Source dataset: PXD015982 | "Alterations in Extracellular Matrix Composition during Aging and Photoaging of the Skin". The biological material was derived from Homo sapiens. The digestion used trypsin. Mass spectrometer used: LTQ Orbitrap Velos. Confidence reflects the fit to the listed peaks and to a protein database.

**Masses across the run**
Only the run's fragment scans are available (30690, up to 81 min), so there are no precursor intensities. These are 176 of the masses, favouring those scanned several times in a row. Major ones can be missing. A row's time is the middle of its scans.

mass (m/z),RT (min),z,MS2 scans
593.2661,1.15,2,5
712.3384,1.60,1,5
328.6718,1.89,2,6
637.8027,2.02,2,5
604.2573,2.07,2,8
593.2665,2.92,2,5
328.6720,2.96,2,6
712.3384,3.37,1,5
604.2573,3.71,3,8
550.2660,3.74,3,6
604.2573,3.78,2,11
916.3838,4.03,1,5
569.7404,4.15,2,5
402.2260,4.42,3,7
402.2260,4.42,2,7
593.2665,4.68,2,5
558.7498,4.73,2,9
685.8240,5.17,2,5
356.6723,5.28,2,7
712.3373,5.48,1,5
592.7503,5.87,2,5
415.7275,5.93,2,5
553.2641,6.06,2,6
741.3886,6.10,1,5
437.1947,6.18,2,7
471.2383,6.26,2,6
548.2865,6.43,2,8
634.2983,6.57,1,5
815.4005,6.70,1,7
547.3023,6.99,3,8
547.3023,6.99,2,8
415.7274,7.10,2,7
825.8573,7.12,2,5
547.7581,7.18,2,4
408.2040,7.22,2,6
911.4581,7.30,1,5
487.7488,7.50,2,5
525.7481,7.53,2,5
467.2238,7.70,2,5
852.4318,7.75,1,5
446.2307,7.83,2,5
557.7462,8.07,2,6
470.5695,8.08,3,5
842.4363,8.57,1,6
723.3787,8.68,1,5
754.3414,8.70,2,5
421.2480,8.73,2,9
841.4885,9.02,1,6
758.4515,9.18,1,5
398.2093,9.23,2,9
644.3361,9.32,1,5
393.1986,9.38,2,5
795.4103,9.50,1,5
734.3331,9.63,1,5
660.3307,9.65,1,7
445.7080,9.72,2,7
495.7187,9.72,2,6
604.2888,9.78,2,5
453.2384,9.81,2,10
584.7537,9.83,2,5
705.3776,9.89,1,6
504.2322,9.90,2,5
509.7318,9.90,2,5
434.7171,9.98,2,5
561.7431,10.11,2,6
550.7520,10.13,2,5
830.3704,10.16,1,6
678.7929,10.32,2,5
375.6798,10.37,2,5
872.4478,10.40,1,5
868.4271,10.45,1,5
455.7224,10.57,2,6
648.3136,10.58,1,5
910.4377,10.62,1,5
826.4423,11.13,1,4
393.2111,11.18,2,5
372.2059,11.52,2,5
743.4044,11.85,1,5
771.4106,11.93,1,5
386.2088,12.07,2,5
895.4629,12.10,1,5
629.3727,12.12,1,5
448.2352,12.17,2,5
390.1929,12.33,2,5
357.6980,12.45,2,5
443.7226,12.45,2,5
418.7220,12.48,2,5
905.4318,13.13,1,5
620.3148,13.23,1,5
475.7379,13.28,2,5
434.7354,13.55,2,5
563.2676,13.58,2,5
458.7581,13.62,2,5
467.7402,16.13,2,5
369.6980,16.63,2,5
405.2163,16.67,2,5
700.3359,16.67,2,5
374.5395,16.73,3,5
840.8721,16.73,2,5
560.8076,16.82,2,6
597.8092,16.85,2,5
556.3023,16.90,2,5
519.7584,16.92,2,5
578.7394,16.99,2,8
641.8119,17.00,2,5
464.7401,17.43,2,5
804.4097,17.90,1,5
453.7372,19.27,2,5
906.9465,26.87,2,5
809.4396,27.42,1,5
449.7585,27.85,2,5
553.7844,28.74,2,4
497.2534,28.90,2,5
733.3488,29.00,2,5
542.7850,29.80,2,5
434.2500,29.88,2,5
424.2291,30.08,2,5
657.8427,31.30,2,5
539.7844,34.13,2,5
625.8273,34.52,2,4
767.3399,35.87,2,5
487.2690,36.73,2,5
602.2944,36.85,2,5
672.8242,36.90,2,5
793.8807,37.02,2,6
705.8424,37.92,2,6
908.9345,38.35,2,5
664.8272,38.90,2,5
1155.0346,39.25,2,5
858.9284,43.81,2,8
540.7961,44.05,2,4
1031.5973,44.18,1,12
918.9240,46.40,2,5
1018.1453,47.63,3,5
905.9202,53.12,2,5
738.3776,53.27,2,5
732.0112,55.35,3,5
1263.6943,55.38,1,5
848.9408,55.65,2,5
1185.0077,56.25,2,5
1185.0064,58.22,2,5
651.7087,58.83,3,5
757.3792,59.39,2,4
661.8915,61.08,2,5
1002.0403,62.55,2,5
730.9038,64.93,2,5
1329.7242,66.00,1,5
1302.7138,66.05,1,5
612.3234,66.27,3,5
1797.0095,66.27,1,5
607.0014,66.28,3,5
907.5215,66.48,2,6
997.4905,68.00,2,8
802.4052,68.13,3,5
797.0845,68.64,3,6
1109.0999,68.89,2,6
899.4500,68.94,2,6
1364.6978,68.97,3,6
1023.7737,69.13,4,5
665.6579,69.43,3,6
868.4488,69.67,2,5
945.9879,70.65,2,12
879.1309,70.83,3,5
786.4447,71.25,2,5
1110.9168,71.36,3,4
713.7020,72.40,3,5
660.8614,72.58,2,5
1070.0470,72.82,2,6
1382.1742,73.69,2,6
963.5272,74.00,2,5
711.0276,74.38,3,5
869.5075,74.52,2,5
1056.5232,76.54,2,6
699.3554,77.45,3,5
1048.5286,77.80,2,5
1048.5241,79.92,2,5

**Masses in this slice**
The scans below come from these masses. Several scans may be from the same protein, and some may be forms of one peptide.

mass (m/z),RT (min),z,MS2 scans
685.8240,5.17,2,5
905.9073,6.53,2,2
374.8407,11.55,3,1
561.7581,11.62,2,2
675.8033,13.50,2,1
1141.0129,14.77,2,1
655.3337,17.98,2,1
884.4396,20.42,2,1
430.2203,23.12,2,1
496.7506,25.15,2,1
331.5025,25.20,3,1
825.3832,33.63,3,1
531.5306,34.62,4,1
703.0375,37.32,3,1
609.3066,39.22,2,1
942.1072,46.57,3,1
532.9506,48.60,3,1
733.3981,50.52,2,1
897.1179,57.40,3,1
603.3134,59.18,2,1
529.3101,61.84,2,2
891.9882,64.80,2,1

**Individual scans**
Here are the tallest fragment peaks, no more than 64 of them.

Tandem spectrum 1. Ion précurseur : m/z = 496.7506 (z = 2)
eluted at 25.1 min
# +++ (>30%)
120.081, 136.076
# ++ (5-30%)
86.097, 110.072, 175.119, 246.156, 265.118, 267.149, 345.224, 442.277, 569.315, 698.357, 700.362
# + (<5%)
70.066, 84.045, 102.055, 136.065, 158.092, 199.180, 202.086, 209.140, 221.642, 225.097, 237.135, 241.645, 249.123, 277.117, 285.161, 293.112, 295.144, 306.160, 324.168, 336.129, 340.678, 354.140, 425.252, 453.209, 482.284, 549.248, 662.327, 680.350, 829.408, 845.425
Ranked matches:
1) FFESHVAR | firm
Source protein: Stromal cell-derived factor 1 (CXCL12, P48061)
Labelled peaks:
m/z 84.045: imm(E-H2O)
m/z 102.055: imm(E)
m/z 110.072: imm(H)
m/z 120.081: imm(F)
m/z 158.092: y1-NH3
m/z 175.119: y1
m/z 209.140: int HV-CO
m/z 225.097: int SH
m/z 237.135: int HV
m/z 241.645: y4++
m/z 246.156: y2
m/z 249.123: int FE-CO
m/z 267.149: a2
m/z 277.117: int FE
m/z 285.161: y5++
m/z 295.144: b2
m/z 324.168: int SHV
m/z 336.129: int ESH-H2O
m/z 340.678: y6-H2O++
m/z 345.224: y3
m/z 354.140: int ESH
m/z 453.209: int ESHV
m/z 482.284: y4
m/z 569.315: y5
m/z 680.350: y6-H2O
m/z 698.357: y6
m/z 845.425: y7

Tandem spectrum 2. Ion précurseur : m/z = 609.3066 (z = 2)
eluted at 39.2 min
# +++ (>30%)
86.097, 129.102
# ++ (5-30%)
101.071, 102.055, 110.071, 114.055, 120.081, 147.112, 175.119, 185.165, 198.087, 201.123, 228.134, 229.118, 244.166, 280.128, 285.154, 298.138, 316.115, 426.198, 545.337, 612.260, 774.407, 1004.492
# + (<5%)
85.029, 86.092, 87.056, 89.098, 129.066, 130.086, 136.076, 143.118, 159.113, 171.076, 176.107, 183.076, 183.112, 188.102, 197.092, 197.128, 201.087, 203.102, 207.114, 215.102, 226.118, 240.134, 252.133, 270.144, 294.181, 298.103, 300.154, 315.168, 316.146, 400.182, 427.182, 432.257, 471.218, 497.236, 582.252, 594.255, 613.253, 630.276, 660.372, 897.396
Ranked matches: unidentified

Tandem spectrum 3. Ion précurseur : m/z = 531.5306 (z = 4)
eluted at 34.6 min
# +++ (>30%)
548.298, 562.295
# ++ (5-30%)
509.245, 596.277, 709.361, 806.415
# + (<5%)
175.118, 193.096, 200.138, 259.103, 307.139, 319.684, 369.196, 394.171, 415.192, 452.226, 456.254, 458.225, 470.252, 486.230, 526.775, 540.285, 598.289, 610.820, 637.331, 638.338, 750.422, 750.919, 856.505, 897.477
Ranked matches:
1) REEAPSLRP(ox)APPPISGGGYR | fair
2) REEAP(ox)SLRPAPPPISGGGYR | speculative
The peaks do not settle the modification site.
Source protein: Fibrinogen beta chain (FGB, P02675), if the peptide is right
Labelled peaks for the leading candidate:
m/z 175.118: y1
m/z 259.103: int SGGG
m/z 415.192: b3
m/z 452.226: y4
m/z 470.252: b8++
m/z 486.230: b4
m/z 509.245: y5
m/z 526.775: b9++
m/z 562.295: b10++
m/z 596.277: y6
m/z 610.820: b11++
m/z 709.361: y7
m/z 806.415: y8

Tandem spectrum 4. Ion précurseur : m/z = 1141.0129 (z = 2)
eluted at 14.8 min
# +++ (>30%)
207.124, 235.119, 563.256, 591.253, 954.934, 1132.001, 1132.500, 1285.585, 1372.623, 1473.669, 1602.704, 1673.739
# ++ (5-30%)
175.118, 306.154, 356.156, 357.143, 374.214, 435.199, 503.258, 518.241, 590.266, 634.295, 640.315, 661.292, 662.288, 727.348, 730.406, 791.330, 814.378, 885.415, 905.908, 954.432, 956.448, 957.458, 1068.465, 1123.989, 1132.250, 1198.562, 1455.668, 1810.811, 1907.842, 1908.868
Ranked matches:
1) QSGTPHAETSSGGQAASSHEQAR | firm
Source protein: Filaggrin (FLG, P20930)
Labelled peaks:
m/z 175.118: y1
m/z 207.124: int PH-CO
m/z 235.119: int PH
m/z 306.154: int PHA
m/z 356.156: b4-H2O
m/z 357.143: b4-NH3
m/z 374.214: y3
m/z 435.199: int PHAE
m/z 503.258: y4
m/z 590.266: b6-H2O
m/z 591.253: b6-NH3
m/z 634.295: y13-H2O++
m/z 640.315: y5
m/z 662.288: b7-NH3
m/z 727.348: y6
m/z 791.330: b8-NH3
m/z 814.378: y7
m/z 885.415: y8
m/z 905.908: y18++
m/z 954.432: y19++
m/z 956.448: y9
m/z 957.458: y9 13C
m/z 1068.465: y22-NH3++
m/z 1132.001: parent-H2O++
m/z 1132.500: parent-NH3++
m/z 1198.562: y12
m/z 1285.585: y13
m/z 1372.623: y14
m/z 1455.668: y15-H2O
m/z 1473.669: y15
m/z 1602.704: y16
m/z 1673.739: y17
m/z 1810.811: y18

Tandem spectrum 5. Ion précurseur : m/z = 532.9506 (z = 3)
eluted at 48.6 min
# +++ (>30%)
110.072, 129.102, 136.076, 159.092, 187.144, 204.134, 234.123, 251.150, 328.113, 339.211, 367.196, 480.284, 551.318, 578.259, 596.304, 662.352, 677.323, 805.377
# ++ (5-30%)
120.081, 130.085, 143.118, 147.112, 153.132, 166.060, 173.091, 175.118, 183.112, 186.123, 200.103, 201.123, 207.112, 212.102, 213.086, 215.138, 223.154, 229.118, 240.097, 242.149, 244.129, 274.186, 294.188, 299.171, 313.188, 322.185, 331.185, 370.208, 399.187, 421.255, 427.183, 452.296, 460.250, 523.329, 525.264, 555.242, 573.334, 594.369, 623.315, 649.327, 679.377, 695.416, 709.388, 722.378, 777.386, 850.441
Ranked matches:
1) LHPDDVAGIQALYGK | firm
Source protein: Matrix metalloproteinase-19 (MMP19, Q99542)
Labelled peaks:
m/z 110.072: imm(H)
m/z 129.102: y1-H2O
m/z 130.085: y1-NH3
m/z 136.076: imm(Y)
m/z 147.112: y1
m/z 186.123: y2-H2O
m/z 204.134: y2
m/z 223.154: a2
m/z 242.149: int AGI
m/z 251.150: b2
m/z 299.171: int GIQ
m/z 313.188: int IQA
m/z 328.113: int PDD
m/z 367.196: y3
m/z 370.208: int AGIQ
m/z 427.183: int PDDV
m/z 480.284: y4
m/z 551.318: y5
m/z 555.242: int PDDVAG
m/z 578.259: b5
m/z 649.327: a6
m/z 662.352: y6-NH3
m/z 677.323: b6
m/z 679.377: y6
m/z 777.386: a8
m/z 805.377: b8

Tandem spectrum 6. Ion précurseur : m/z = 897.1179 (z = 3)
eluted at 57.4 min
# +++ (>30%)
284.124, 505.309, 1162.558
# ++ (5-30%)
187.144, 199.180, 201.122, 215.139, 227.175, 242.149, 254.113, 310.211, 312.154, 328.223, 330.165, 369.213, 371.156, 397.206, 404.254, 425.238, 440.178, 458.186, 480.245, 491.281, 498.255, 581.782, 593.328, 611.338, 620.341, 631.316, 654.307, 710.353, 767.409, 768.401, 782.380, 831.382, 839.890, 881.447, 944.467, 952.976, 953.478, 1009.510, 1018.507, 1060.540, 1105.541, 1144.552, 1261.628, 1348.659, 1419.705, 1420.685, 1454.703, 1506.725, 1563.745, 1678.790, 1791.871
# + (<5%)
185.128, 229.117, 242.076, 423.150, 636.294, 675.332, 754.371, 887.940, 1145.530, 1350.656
Ranked matches:
1) (pyro)-QSLSQAGEQIHVSLPLSQQVANESR | good
Source protein: Isoform 2 of Oxysterol-binding protein-related protein 6 (OSBPL6, Q9BZF3-2) (or a close relative)
Labelled peaks:
m/z 312.154: b3
m/z 581.782: b11++
m/z 631.316: b12++
m/z 1018.507: y9
m/z 1144.552: b11-H2O
m/z 1145.530: b11-NH3
m/z 1162.558: b11
m/z 1261.628: b12
m/z 1348.659: b13

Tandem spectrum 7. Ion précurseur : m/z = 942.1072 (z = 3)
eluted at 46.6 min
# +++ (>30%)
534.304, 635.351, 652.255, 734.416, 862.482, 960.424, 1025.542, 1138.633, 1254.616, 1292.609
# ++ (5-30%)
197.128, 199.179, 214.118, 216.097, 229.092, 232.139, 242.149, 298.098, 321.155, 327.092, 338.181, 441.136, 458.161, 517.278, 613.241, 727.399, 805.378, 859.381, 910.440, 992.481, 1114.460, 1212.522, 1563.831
Ranked matches:
1) QATAHC(cam)PNSYVNNNDIYQVTPVYR | good
Source protein: Tubulointerstitial nephritis antigen-like (TINAGL1, Q9GZM7)
Labelled peaks:
m/z 197.128: int PV
m/z 214.118: int VN
m/z 229.092: int NN
m/z 298.098: int HC(cam)
m/z 321.155: y2-NH3
m/z 338.181: y2
m/z 458.161: int NNND
m/z 517.278: y4-NH3
m/z 534.304: y4
m/z 635.351: y5
m/z 652.255: b6-NH3
m/z 734.416: y6
m/z 862.482: y7
m/z 1025.542: y8
m/z 1138.633: y9
m/z 1212.522: b11-NH3

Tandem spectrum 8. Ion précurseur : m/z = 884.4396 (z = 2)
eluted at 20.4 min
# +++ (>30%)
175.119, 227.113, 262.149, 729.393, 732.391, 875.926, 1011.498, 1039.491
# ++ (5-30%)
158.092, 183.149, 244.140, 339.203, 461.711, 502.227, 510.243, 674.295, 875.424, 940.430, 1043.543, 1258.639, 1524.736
Ranked matches:
1) SRHENTSQVPLQESR | firm
Source protein: Filaggrin (FLG, P20930)
Labelled peaks:
m/z 158.092: y1-NH3
m/z 175.119: y1
m/z 227.113: b2-NH3
m/z 244.140: b2
m/z 262.149: y2
m/z 339.203: int PLQ
m/z 461.711: b8-H2O++
m/z 502.227: y4-NH3
m/z 510.243: b4
m/z 729.393: y6
m/z 875.424: parent-H2O++
m/z 875.926: parent-NH3++
m/z 940.430: b8
m/z 1011.498: a9
m/z 1039.491: b9
m/z 1043.543: y9
m/z 1258.639: y11
m/z 1524.736: y13

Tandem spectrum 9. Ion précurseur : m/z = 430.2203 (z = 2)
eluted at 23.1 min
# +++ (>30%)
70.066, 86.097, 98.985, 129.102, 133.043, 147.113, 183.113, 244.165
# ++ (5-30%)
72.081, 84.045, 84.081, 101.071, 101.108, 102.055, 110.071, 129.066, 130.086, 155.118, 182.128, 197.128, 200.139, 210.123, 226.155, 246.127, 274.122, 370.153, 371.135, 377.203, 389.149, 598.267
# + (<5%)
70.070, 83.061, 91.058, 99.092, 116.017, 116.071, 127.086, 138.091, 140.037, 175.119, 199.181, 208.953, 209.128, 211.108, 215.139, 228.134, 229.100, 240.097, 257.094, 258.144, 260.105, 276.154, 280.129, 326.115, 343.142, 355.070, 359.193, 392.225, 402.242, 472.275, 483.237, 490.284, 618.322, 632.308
Ranked matches:
1) QVC(cam)IDPK | firm
Source protein: Stromal cell-derived factor 1 (CXCL12, P48061)
Labelled peaks:
m/z 70.066: imm(P)
m/z 72.081: imm(V)
m/z 84.045: imm(Q-NH3)
m/z 84.081: imm(K-NH3)
m/z 86.097: imm(L/I)
m/z 101.071: a1
m/z 101.108: imm(K)
m/z 129.102: y1-H2O
m/z 130.086: y1-NH3
m/z 133.043: imm(C(cam))
m/z 147.113: y1
m/z 200.139: a2
m/z 210.123: b2-H2O
m/z 211.108: b2-NH3
m/z 226.155: y2-H2O
m/z 228.134: b2
m/z 244.165: y2
m/z 246.127: int C(cam)I-CO
m/z 260.105: int VC(cam)
m/z 274.122: int C(cam)I
m/z 359.193: y3
m/z 370.153: b3-H2O
m/z 371.135: b3-NH3
m/z 389.149: int C(cam)ID
m/z 472.275: y4
m/z 483.237: b4-H2O
m/z 598.267: b5-H2O
m/z 632.308: y5

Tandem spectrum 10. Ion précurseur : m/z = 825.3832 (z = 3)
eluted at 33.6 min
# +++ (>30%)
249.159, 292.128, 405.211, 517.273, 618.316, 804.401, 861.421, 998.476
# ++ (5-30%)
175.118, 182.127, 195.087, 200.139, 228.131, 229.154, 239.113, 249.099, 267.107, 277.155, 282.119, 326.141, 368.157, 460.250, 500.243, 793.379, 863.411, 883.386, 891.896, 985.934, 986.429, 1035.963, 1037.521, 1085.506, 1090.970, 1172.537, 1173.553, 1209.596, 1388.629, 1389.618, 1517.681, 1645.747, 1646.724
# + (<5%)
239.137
Ranked matches:
1) LYQVSTHEQSESSHGWTGPSTR | firm
Source protein: Filaggrin (FLG, P20930)
Labelled peaks:
m/z 175.118: y1
m/z 195.087: int HG
m/z 239.113: int TH
m/z 249.099: int HE-H2O
m/z 249.159: a2
m/z 267.107: int HE
m/z 277.155: b2
m/z 282.119: int SHG
m/z 292.128: int YQ
m/z 368.157: int THE
m/z 405.211: b3
m/z 460.250: y4
m/z 500.243: y5-NH3
m/z 517.273: y5
m/z 618.316: y6
m/z 804.401: y7
m/z 861.421: y8
m/z 883.386: y16-NH3++
m/z 891.896: y16++
m/z 985.934: y18++
m/z 986.429: y18++ 13C
m/z 998.476: y9
m/z 1085.506: y10
m/z 1090.970: b20-H2O++
m/z 1172.537: y11
m/z 1173.553: b10
m/z 1388.629: y13
m/z 1389.618: b12
m/z 1645.747: y15

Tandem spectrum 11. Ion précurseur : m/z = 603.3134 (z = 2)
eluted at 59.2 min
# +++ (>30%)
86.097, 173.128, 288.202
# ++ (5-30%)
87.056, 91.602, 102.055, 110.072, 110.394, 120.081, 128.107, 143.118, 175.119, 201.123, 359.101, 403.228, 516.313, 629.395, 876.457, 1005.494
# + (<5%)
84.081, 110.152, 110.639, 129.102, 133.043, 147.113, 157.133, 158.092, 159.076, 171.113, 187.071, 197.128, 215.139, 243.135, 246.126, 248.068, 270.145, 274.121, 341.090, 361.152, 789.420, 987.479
Ranked matches:
1) SLESC(cam)LLDLR | firm
Source protein: Protein FAM83H (FAM83H, Q6ZRV2)
Labelled peaks:
m/z 86.097: imm(L/I)
m/z 102.055: imm(E)
m/z 133.043: imm(C(cam))
m/z 158.092: y1-NH3
m/z 173.128: a2
m/z 175.119: y1
m/z 201.123: b2
m/z 215.139: int LE-CO
m/z 243.135: int LE
m/z 246.126: int C(cam)L-CO
m/z 248.068: int SC(cam)
m/z 274.121: int C(cam)L
m/z 288.202: y2
m/z 361.152: int SC(cam)L
m/z 403.228: y3
m/z 516.313: y4
m/z 629.395: y5
m/z 789.420: y6
m/z 876.457: y7
m/z 987.479: y8-H2O
m/z 1005.494: y8

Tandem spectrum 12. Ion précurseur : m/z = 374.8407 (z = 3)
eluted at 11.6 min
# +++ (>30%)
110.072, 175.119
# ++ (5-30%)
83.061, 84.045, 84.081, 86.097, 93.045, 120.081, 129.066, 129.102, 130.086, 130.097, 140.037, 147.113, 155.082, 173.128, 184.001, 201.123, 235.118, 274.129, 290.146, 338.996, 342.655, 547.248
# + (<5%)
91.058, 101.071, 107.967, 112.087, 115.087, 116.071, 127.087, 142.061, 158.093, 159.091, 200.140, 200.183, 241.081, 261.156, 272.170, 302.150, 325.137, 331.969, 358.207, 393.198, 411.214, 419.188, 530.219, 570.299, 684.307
Ranked matches:
1) HPGFHQEDR | firm
Source protein: Filaggrin (FLG, P20930)
Labelled peaks:
m/z 84.045: imm(E-H2O)
m/z 101.071: imm(Q)
m/z 110.072: imm(H)
m/z 112.087: imm(R-NH3)
m/z 120.081: imm(F)
m/z 127.087: int PG-CO
m/z 155.082: int PG
m/z 158.093: y1-NH3
m/z 175.119: y1
m/z 235.118: b2
m/z 274.129: y4++
m/z 290.146: y2
m/z 302.150: int PGF
m/z 342.655: y5++
m/z 419.188: y3
m/z 530.219: y4-NH3
m/z 547.248: y4
m/z 684.307: y5

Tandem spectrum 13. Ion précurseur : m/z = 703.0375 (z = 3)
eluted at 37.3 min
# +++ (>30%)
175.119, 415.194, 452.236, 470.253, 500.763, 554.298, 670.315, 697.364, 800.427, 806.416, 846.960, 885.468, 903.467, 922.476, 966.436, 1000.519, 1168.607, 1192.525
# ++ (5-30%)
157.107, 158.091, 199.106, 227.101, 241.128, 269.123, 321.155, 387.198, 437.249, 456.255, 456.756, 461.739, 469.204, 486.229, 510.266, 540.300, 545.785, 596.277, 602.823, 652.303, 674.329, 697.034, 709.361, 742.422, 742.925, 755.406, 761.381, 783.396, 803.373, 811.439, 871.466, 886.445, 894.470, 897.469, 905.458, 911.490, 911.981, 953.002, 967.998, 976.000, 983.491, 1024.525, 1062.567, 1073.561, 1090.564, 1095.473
Ranked matches:
1) REEAPSLRPAPPPISGGGYR | firm
Source protein: Fibrinogen beta chain (FGB, P02675)
Labelled peaks:
m/z 157.107: y1-H2O
m/z 158.091: y1-NH3
m/z 175.119: y1
m/z 269.123: b2-NH3
m/z 321.155: y2-NH3
m/z 387.198: a3
m/z 415.194: b3
m/z 452.236: y9++
m/z 461.739: b8-NH3++
m/z 469.204: b4-NH3
m/z 470.253: b8++
m/z 486.229: b4
m/z 500.763: y10++
m/z 510.266: b9-NH3++
m/z 545.785: b10-NH3++
m/z 554.298: b10++
m/z 596.277: y6
m/z 602.823: b11++
m/z 652.303: b6-H2O
m/z 670.315: b6
m/z 697.034: parent-H2O+++
m/z 697.364: parent-NH3+++
m/z 709.361: y7
m/z 755.406: a7
m/z 783.396: b7
m/z 806.416: y8
m/z 811.439: y16++
m/z 846.960: y17++
m/z 885.468: b18++
m/z 886.445: y9-NH3
m/z 903.467: y9
m/z 911.490: y18++
m/z 922.476: b8-NH3
m/z 976.000: y19++
m/z 983.491: y10-NH3
m/z 1000.519: y10
m/z 1090.564: b10-NH3
m/z 1168.607: y12

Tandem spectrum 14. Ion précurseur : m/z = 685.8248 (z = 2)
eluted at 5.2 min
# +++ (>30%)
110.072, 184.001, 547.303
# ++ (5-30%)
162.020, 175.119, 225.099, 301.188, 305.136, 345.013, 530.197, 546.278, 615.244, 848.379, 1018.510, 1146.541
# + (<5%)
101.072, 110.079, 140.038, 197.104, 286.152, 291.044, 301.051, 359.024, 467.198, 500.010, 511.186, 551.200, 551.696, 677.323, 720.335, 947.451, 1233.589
Ranked matches:
1) HSQAVQGQSEGSR | firm
Source protein: Filaggrin (FLG, P20930)
Labelled peaks:
m/z 101.072: imm(Q)
m/z 110.072: imm(H)
m/z 175.119: y1
m/z 197.104: a2
m/z 225.099: b2
m/z 677.323: parent-NH3++
m/z 720.335: y7
m/z 848.379: y8
m/z 947.451: y9
m/z 1018.510: y10
m/z 1146.541: y11
m/z 1233.589: y12

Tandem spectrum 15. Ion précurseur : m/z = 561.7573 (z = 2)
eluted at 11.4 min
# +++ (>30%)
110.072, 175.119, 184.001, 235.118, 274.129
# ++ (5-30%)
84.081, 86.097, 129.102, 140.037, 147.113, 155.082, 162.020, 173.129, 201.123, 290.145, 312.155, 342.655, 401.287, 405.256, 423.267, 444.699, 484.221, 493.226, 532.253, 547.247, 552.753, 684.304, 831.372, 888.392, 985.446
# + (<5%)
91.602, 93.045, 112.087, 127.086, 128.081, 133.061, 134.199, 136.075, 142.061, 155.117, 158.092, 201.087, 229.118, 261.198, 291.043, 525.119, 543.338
The same neutral mass as scan 12, at another charge and at about the same time. Recurring here: scan 12's b2, y1, y2, y4, y4++, y5 and y5++.
Ranked matches:
1) HPGFHQEDR | firm
Source protein: Filaggrin (FLG, P20930)
Labelled peaks:
m/z 110.072: imm(H)
m/z 112.087: imm(R-NH3)
m/z 127.086: int PG-CO
m/z 155.082: int PG
m/z 158.092: y1-NH3
m/z 175.119: y1
m/z 235.118: b2
m/z 274.129: y4++
m/z 290.145: y2
m/z 342.655: y5++
m/z 444.699: y7++
m/z 484.221: y8-H2O++
m/z 493.226: y8++
m/z 547.247: y4
m/z 552.753: parent-H2O++
m/z 684.304: y5
m/z 831.372: y6
m/z 888.392: y7
m/z 985.446: y8

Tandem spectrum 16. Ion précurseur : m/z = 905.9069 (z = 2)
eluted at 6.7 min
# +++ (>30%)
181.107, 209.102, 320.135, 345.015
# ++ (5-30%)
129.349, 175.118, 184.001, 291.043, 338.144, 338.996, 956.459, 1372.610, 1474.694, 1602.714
Relative to scan 4, this peptide measures about 470.21 Da lighter. Shared peaks include scan 4's y1, y9, y14 and y16.
Ranked matches:
1) HAETSSGGQAASSHEQAR | good
Source protein: Filaggrin (FLG, P20930)
Labelled peaks:
m/z 175.118: y1
m/z 181.107: a2
m/z 209.102: b2
m/z 320.135: b3-H2O
m/z 338.144: b3
m/z 956.459: y9
m/z 1372.610: y14
m/z 1602.714: y16

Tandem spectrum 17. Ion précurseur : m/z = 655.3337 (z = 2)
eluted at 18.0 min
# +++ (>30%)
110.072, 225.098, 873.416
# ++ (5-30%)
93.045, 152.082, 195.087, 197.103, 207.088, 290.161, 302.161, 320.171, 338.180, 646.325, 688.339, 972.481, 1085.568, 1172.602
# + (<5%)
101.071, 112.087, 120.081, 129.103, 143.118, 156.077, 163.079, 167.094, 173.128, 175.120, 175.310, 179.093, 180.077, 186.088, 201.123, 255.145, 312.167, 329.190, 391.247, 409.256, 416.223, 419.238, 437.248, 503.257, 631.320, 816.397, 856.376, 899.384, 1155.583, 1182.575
Ranked matches:
1) HSLVGQGQSSGPR | firm
Source protein: Filaggrin (FLG, P20930)
Labelled peaks:
m/z 101.071: imm(Q)
m/z 110.072: imm(H)
m/z 112.087: imm(R-NH3)
m/z 173.128: int SL-CO
m/z 175.120: y1
m/z 186.088: int GQ
m/z 197.103: a2
m/z 201.123: int SL
m/z 207.088: b2-H2O
m/z 225.098: b2
m/z 255.145: y2-NH3
m/z 312.167: y3-NH3
m/z 320.171: b3-H2O
m/z 329.190: y3
m/z 338.180: b3
m/z 409.256: a4
m/z 416.223: y4
m/z 419.238: b4-H2O
m/z 437.248: b4
m/z 503.257: y5
m/z 631.320: y6
m/z 646.325: parent-H2O++
m/z 688.339: y7
m/z 816.397: y8
m/z 856.376: y9-NH3
m/z 873.416: y9
m/z 972.481: y10
m/z 1085.568: y11
m/z 1155.583: y12-NH3
m/z 1172.602: y12

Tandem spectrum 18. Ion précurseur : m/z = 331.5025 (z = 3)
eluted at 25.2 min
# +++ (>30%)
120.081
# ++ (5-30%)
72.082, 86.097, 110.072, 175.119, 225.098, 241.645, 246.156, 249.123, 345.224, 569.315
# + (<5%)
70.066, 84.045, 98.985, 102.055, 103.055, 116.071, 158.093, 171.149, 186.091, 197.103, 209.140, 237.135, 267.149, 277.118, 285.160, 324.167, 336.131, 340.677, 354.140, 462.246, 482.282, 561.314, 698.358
The same neutral mass as scan 1, at another charge and at about the same time. Recurring here: that scan's y1, y2, y3, y4, y4++, y5, y5++ and y6.
Ranked matches:
1) FFESHVAR | firm
Source protein: Stromal cell-derived factor 1 (CXCL12, P48061)
Labelled peaks:
m/z 72.082: imm(V)
m/z 84.045: imm(E-H2O)
m/z 102.055: imm(E)
m/z 110.072: imm(H)
m/z 120.081: imm(F)
m/z 158.093: y1-NH3
m/z 175.119: y1
m/z 197.103: int SH-CO
m/z 209.140: int HV-CO
m/z 225.098: int SH
m/z 237.135: int HV
m/z 241.645: y4++
m/z 246.156: y2
m/z 249.123: int FE-CO
m/z 267.149: a2
m/z 277.118: int FE
m/z 285.160: y5++
m/z 324.167: int SHV
m/z 336.131: int ESH-H2O
m/z 340.677: y6-H2O++
m/z 345.224: y3
m/z 354.140: int ESH
m/z 482.282: y4
m/z 569.315: y5
m/z 698.358: y6

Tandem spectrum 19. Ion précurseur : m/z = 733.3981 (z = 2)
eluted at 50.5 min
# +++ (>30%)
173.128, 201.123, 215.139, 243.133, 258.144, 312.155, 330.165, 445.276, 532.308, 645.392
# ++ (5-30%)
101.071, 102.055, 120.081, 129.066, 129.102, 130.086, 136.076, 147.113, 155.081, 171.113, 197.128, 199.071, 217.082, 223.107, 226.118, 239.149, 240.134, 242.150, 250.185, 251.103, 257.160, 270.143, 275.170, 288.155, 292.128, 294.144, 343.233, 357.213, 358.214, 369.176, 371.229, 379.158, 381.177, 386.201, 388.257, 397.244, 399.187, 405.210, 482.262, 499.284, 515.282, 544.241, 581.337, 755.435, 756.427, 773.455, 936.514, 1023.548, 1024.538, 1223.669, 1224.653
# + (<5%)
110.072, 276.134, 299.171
Ranked matches:
1) LESLSYQLSGLQK | firm
Source protein: Lamin-B2 (LMNB2, Q03252)
Labelled peaks:
m/z 101.071: imm(Q)
m/z 102.055: imm(E)
m/z 129.102: y1-H2O
m/z 130.086: y1-NH3
m/z 136.076: imm(Y)
m/z 147.113: y1
m/z 171.113: int GL
m/z 173.128: int SL-CO
m/z 199.071: int ES-H2O
m/z 201.123: int SL
m/z 215.139: a2
m/z 217.082: int ES
m/z 223.107: int SY-CO
m/z 242.150: int QL
m/z 243.133: b2
m/z 251.103: int SY
m/z 257.160: y2-H2O
m/z 258.144: y2-NH3
m/z 270.143: int SLS-H2O
m/z 275.170: y2
m/z 288.155: int SLS
m/z 292.128: int YQ
m/z 299.171: int GLQ
m/z 312.155: b3-H2O
m/z 330.165: b3
m/z 371.229: y3-NH3
m/z 379.158: int SYQ
m/z 386.201: int QLSG
m/z 388.257: y3
m/z 405.210: int YQL
m/z 445.276: y4
m/z 515.282: y5-NH3
m/z 532.308: y5
m/z 645.392: y6
m/z 755.435: y7-H2O
m/z 756.427: y7-NH3
m/z 773.455: y7
m/z 936.514: y8
m/z 1023.548: y9
m/z 1223.669: y11

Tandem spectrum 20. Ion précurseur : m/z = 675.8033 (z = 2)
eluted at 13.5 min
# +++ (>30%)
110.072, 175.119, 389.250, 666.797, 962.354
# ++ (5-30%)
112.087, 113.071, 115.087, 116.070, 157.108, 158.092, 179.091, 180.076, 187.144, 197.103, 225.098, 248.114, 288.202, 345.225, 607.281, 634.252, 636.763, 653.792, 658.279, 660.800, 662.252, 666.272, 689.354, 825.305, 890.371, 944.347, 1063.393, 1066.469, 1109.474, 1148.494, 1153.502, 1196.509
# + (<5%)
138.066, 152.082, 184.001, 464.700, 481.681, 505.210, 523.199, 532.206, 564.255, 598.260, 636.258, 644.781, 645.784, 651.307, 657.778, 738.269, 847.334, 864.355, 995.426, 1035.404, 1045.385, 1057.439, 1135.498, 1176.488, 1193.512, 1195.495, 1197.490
Ranked matches:
1) HSASQEGQDTIR + a sodium ion in place of a proton (+21.982 Da) (site open) | good
Source protein: Filaggrin (FLG, P20930)
Labelled peaks:
m/z 110.072: imm(H)
m/z 112.087: imm(R-NH3)
m/z 157.108: y1-H2O
m/z 158.092: y1-NH3
m/z 175.119: y1
m/z 197.103: a2
m/z 225.098: b2
m/z 288.202: y2
m/z 389.250: y3
m/z 481.681: b9++
m/z 523.199: b10-H2O++
m/z 532.206: b10++
m/z 598.260: y11-H2O++
m/z 607.281: y11++
m/z 634.252: a6
m/z 662.252: b6
m/z 666.797: parent-H2O++
m/z 689.354: y6
m/z 847.334: b8
m/z 944.347: b9-H2O
m/z 962.354: b9
m/z 1035.404: a10
m/z 1045.385: b10-H2O
m/z 1063.393: b10
m/z 1109.474: y10-NH3
m/z 1148.494: a11
m/z 1176.488: b11
m/z 1196.509: y11-NH3

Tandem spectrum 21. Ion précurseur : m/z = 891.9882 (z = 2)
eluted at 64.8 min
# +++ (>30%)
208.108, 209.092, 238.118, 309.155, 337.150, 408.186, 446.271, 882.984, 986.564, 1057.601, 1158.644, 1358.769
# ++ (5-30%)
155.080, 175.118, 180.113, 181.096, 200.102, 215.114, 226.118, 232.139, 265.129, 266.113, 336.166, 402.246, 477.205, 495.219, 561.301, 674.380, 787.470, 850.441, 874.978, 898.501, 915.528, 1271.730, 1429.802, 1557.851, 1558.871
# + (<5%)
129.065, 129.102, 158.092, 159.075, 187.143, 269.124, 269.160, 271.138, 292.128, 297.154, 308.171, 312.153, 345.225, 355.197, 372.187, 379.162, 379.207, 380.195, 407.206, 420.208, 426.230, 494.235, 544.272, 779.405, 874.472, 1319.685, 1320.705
Ranked matches:
1) QPGAASLTAAQLLDTLGR | firm
Source protein: Protein FAM83H (FAM83H, Q6ZRV2)
Labelled peaks:
m/z 129.065: int GA
m/z 155.080: int PG
m/z 158.092: y1-NH3
m/z 159.075: int AS
m/z 175.118: y1
m/z 200.102: int AQ
m/z 208.108: b2-H2O
m/z 209.092: b2-NH3
m/z 215.114: y2-NH3
m/z 226.118: b2
m/z 232.139: y2
m/z 265.129: b3-H2O
m/z 266.113: b3-NH3
m/z 271.138: int AAQ
m/z 297.154: int PGAA
m/z 336.166: b4-H2O
m/z 337.150: b4-NH3
m/z 345.225: y3
m/z 372.187: int TAAQ
m/z 407.206: b5-H2O
m/z 408.186: b5-NH3
m/z 446.271: y4
m/z 494.235: b6-H2O
m/z 495.219: b6-NH3
m/z 544.272: y5-NH3
m/z 561.301: y5
m/z 674.380: y6
m/z 779.405: b9-H2O
m/z 787.470: y7
m/z 850.441: b10-H2O
m/z 882.984: parent-H2O++
m/z 898.501: y8-NH3
m/z 915.528: y8
m/z 986.564: y9
m/z 1057.601: y10
m/z 1158.644: y11
m/z 1271.730: y12
m/z 1319.685: b14-H2O
m/z 1358.769: y13
m/z 1429.802: y14
m/z 1557.851: y16

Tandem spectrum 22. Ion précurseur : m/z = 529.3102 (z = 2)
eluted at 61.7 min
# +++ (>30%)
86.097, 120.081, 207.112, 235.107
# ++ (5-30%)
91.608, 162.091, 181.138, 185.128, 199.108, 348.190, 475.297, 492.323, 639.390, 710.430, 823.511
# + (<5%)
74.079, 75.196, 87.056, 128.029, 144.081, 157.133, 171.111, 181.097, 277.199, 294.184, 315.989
Ranked matches:
1) YALKHGQLK | fair
Source protein: Homeobox and leucine zipper protein Homez (HOMEZ, Q8IX15), if the peptide is right
Labelled peaks:
m/z 86.097: imm(L/I)
m/z 157.133: int AL-CO
m/z 185.128: int AL
m/z 207.112: a2
m/z 235.107: b2
m/z 348.190: b3
m/z 710.430: y6
m/z 823.511: y7

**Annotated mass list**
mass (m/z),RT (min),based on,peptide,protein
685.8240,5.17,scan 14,HSQAVQGQSEGSR,FLG
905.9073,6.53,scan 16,HAETSSGGQAASSHEQAR,FLG
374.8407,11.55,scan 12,HPGFHQEDR,FLG
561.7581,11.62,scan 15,HPGFHQEDR,FLG
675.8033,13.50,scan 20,HSASQEGQDTIR with a sodium ion in place of a proton (+21.982 Da); the site is not settled,FLG
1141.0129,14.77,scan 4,QSGTPHAETSSGGQAASSHEQAR,FLG
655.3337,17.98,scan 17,HSLVGQGQSSGPR,FLG
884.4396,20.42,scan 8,SRHENTSQVPLQESR,FLG
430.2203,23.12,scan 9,QVC(cam)IDPK,CXCL12
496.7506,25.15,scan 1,FFESHVAR,CXCL12
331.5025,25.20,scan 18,FFESHVAR,CXCL12
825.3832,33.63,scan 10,LYQVSTHEQSESSHGWTGPSTR,FLG
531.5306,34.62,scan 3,REEAPSLRP(ox)APPPISGGGYR (uncertain),"FGB, if the peptide is right"
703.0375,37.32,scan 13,REEAPSLRPAPPPISGGGYR,FGB
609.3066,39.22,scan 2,no label,-
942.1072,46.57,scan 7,QATAHC(cam)PNSYVNNNDIYQVTPVYR,TINAGL1
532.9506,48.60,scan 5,LHPDDVAGIQALYGK,MMP19
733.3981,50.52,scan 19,LESLSYQLSGLQK,LMNB2
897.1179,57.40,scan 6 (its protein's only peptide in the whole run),(pyro)-QSLSQAGEQIHVSLPLSQQVANESR,OSBPL6 (or a close relative) (rests on one peptide)
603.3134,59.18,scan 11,SLESC(cam)LLDLR,FAM83H
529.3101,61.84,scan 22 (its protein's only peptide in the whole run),YALKHGQLK (uncertain),"HOMEZ, if the peptide is right (rests on one peptide)"
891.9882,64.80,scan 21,QPGAASLTAAQLLDTLGR,FAM83H

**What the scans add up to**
- Scans 1, 9 and 18: 2 peptides of Stromal cell-derived factor 1 (CXCL12, P48061). These scans cover residues 34-41 and 69-75 of its 93 residues.
- Scans 4, 8, 10, 12, 14, 15, 16, 17 and 20: 8 peptides of Filaggrin (FLG, P20930). These scans cover residues 274-288, 506-517, 1004-1026, 1308-1316, 2222-2234, 2739-2760 and 2870-2882 of its 4061 residues.
- Scans 11 and 21: 2 peptides of Protein FAM83H (FAM83H, Q6ZRV2). These scans cover residues 785-794 and 808-825 of its 1179 residues.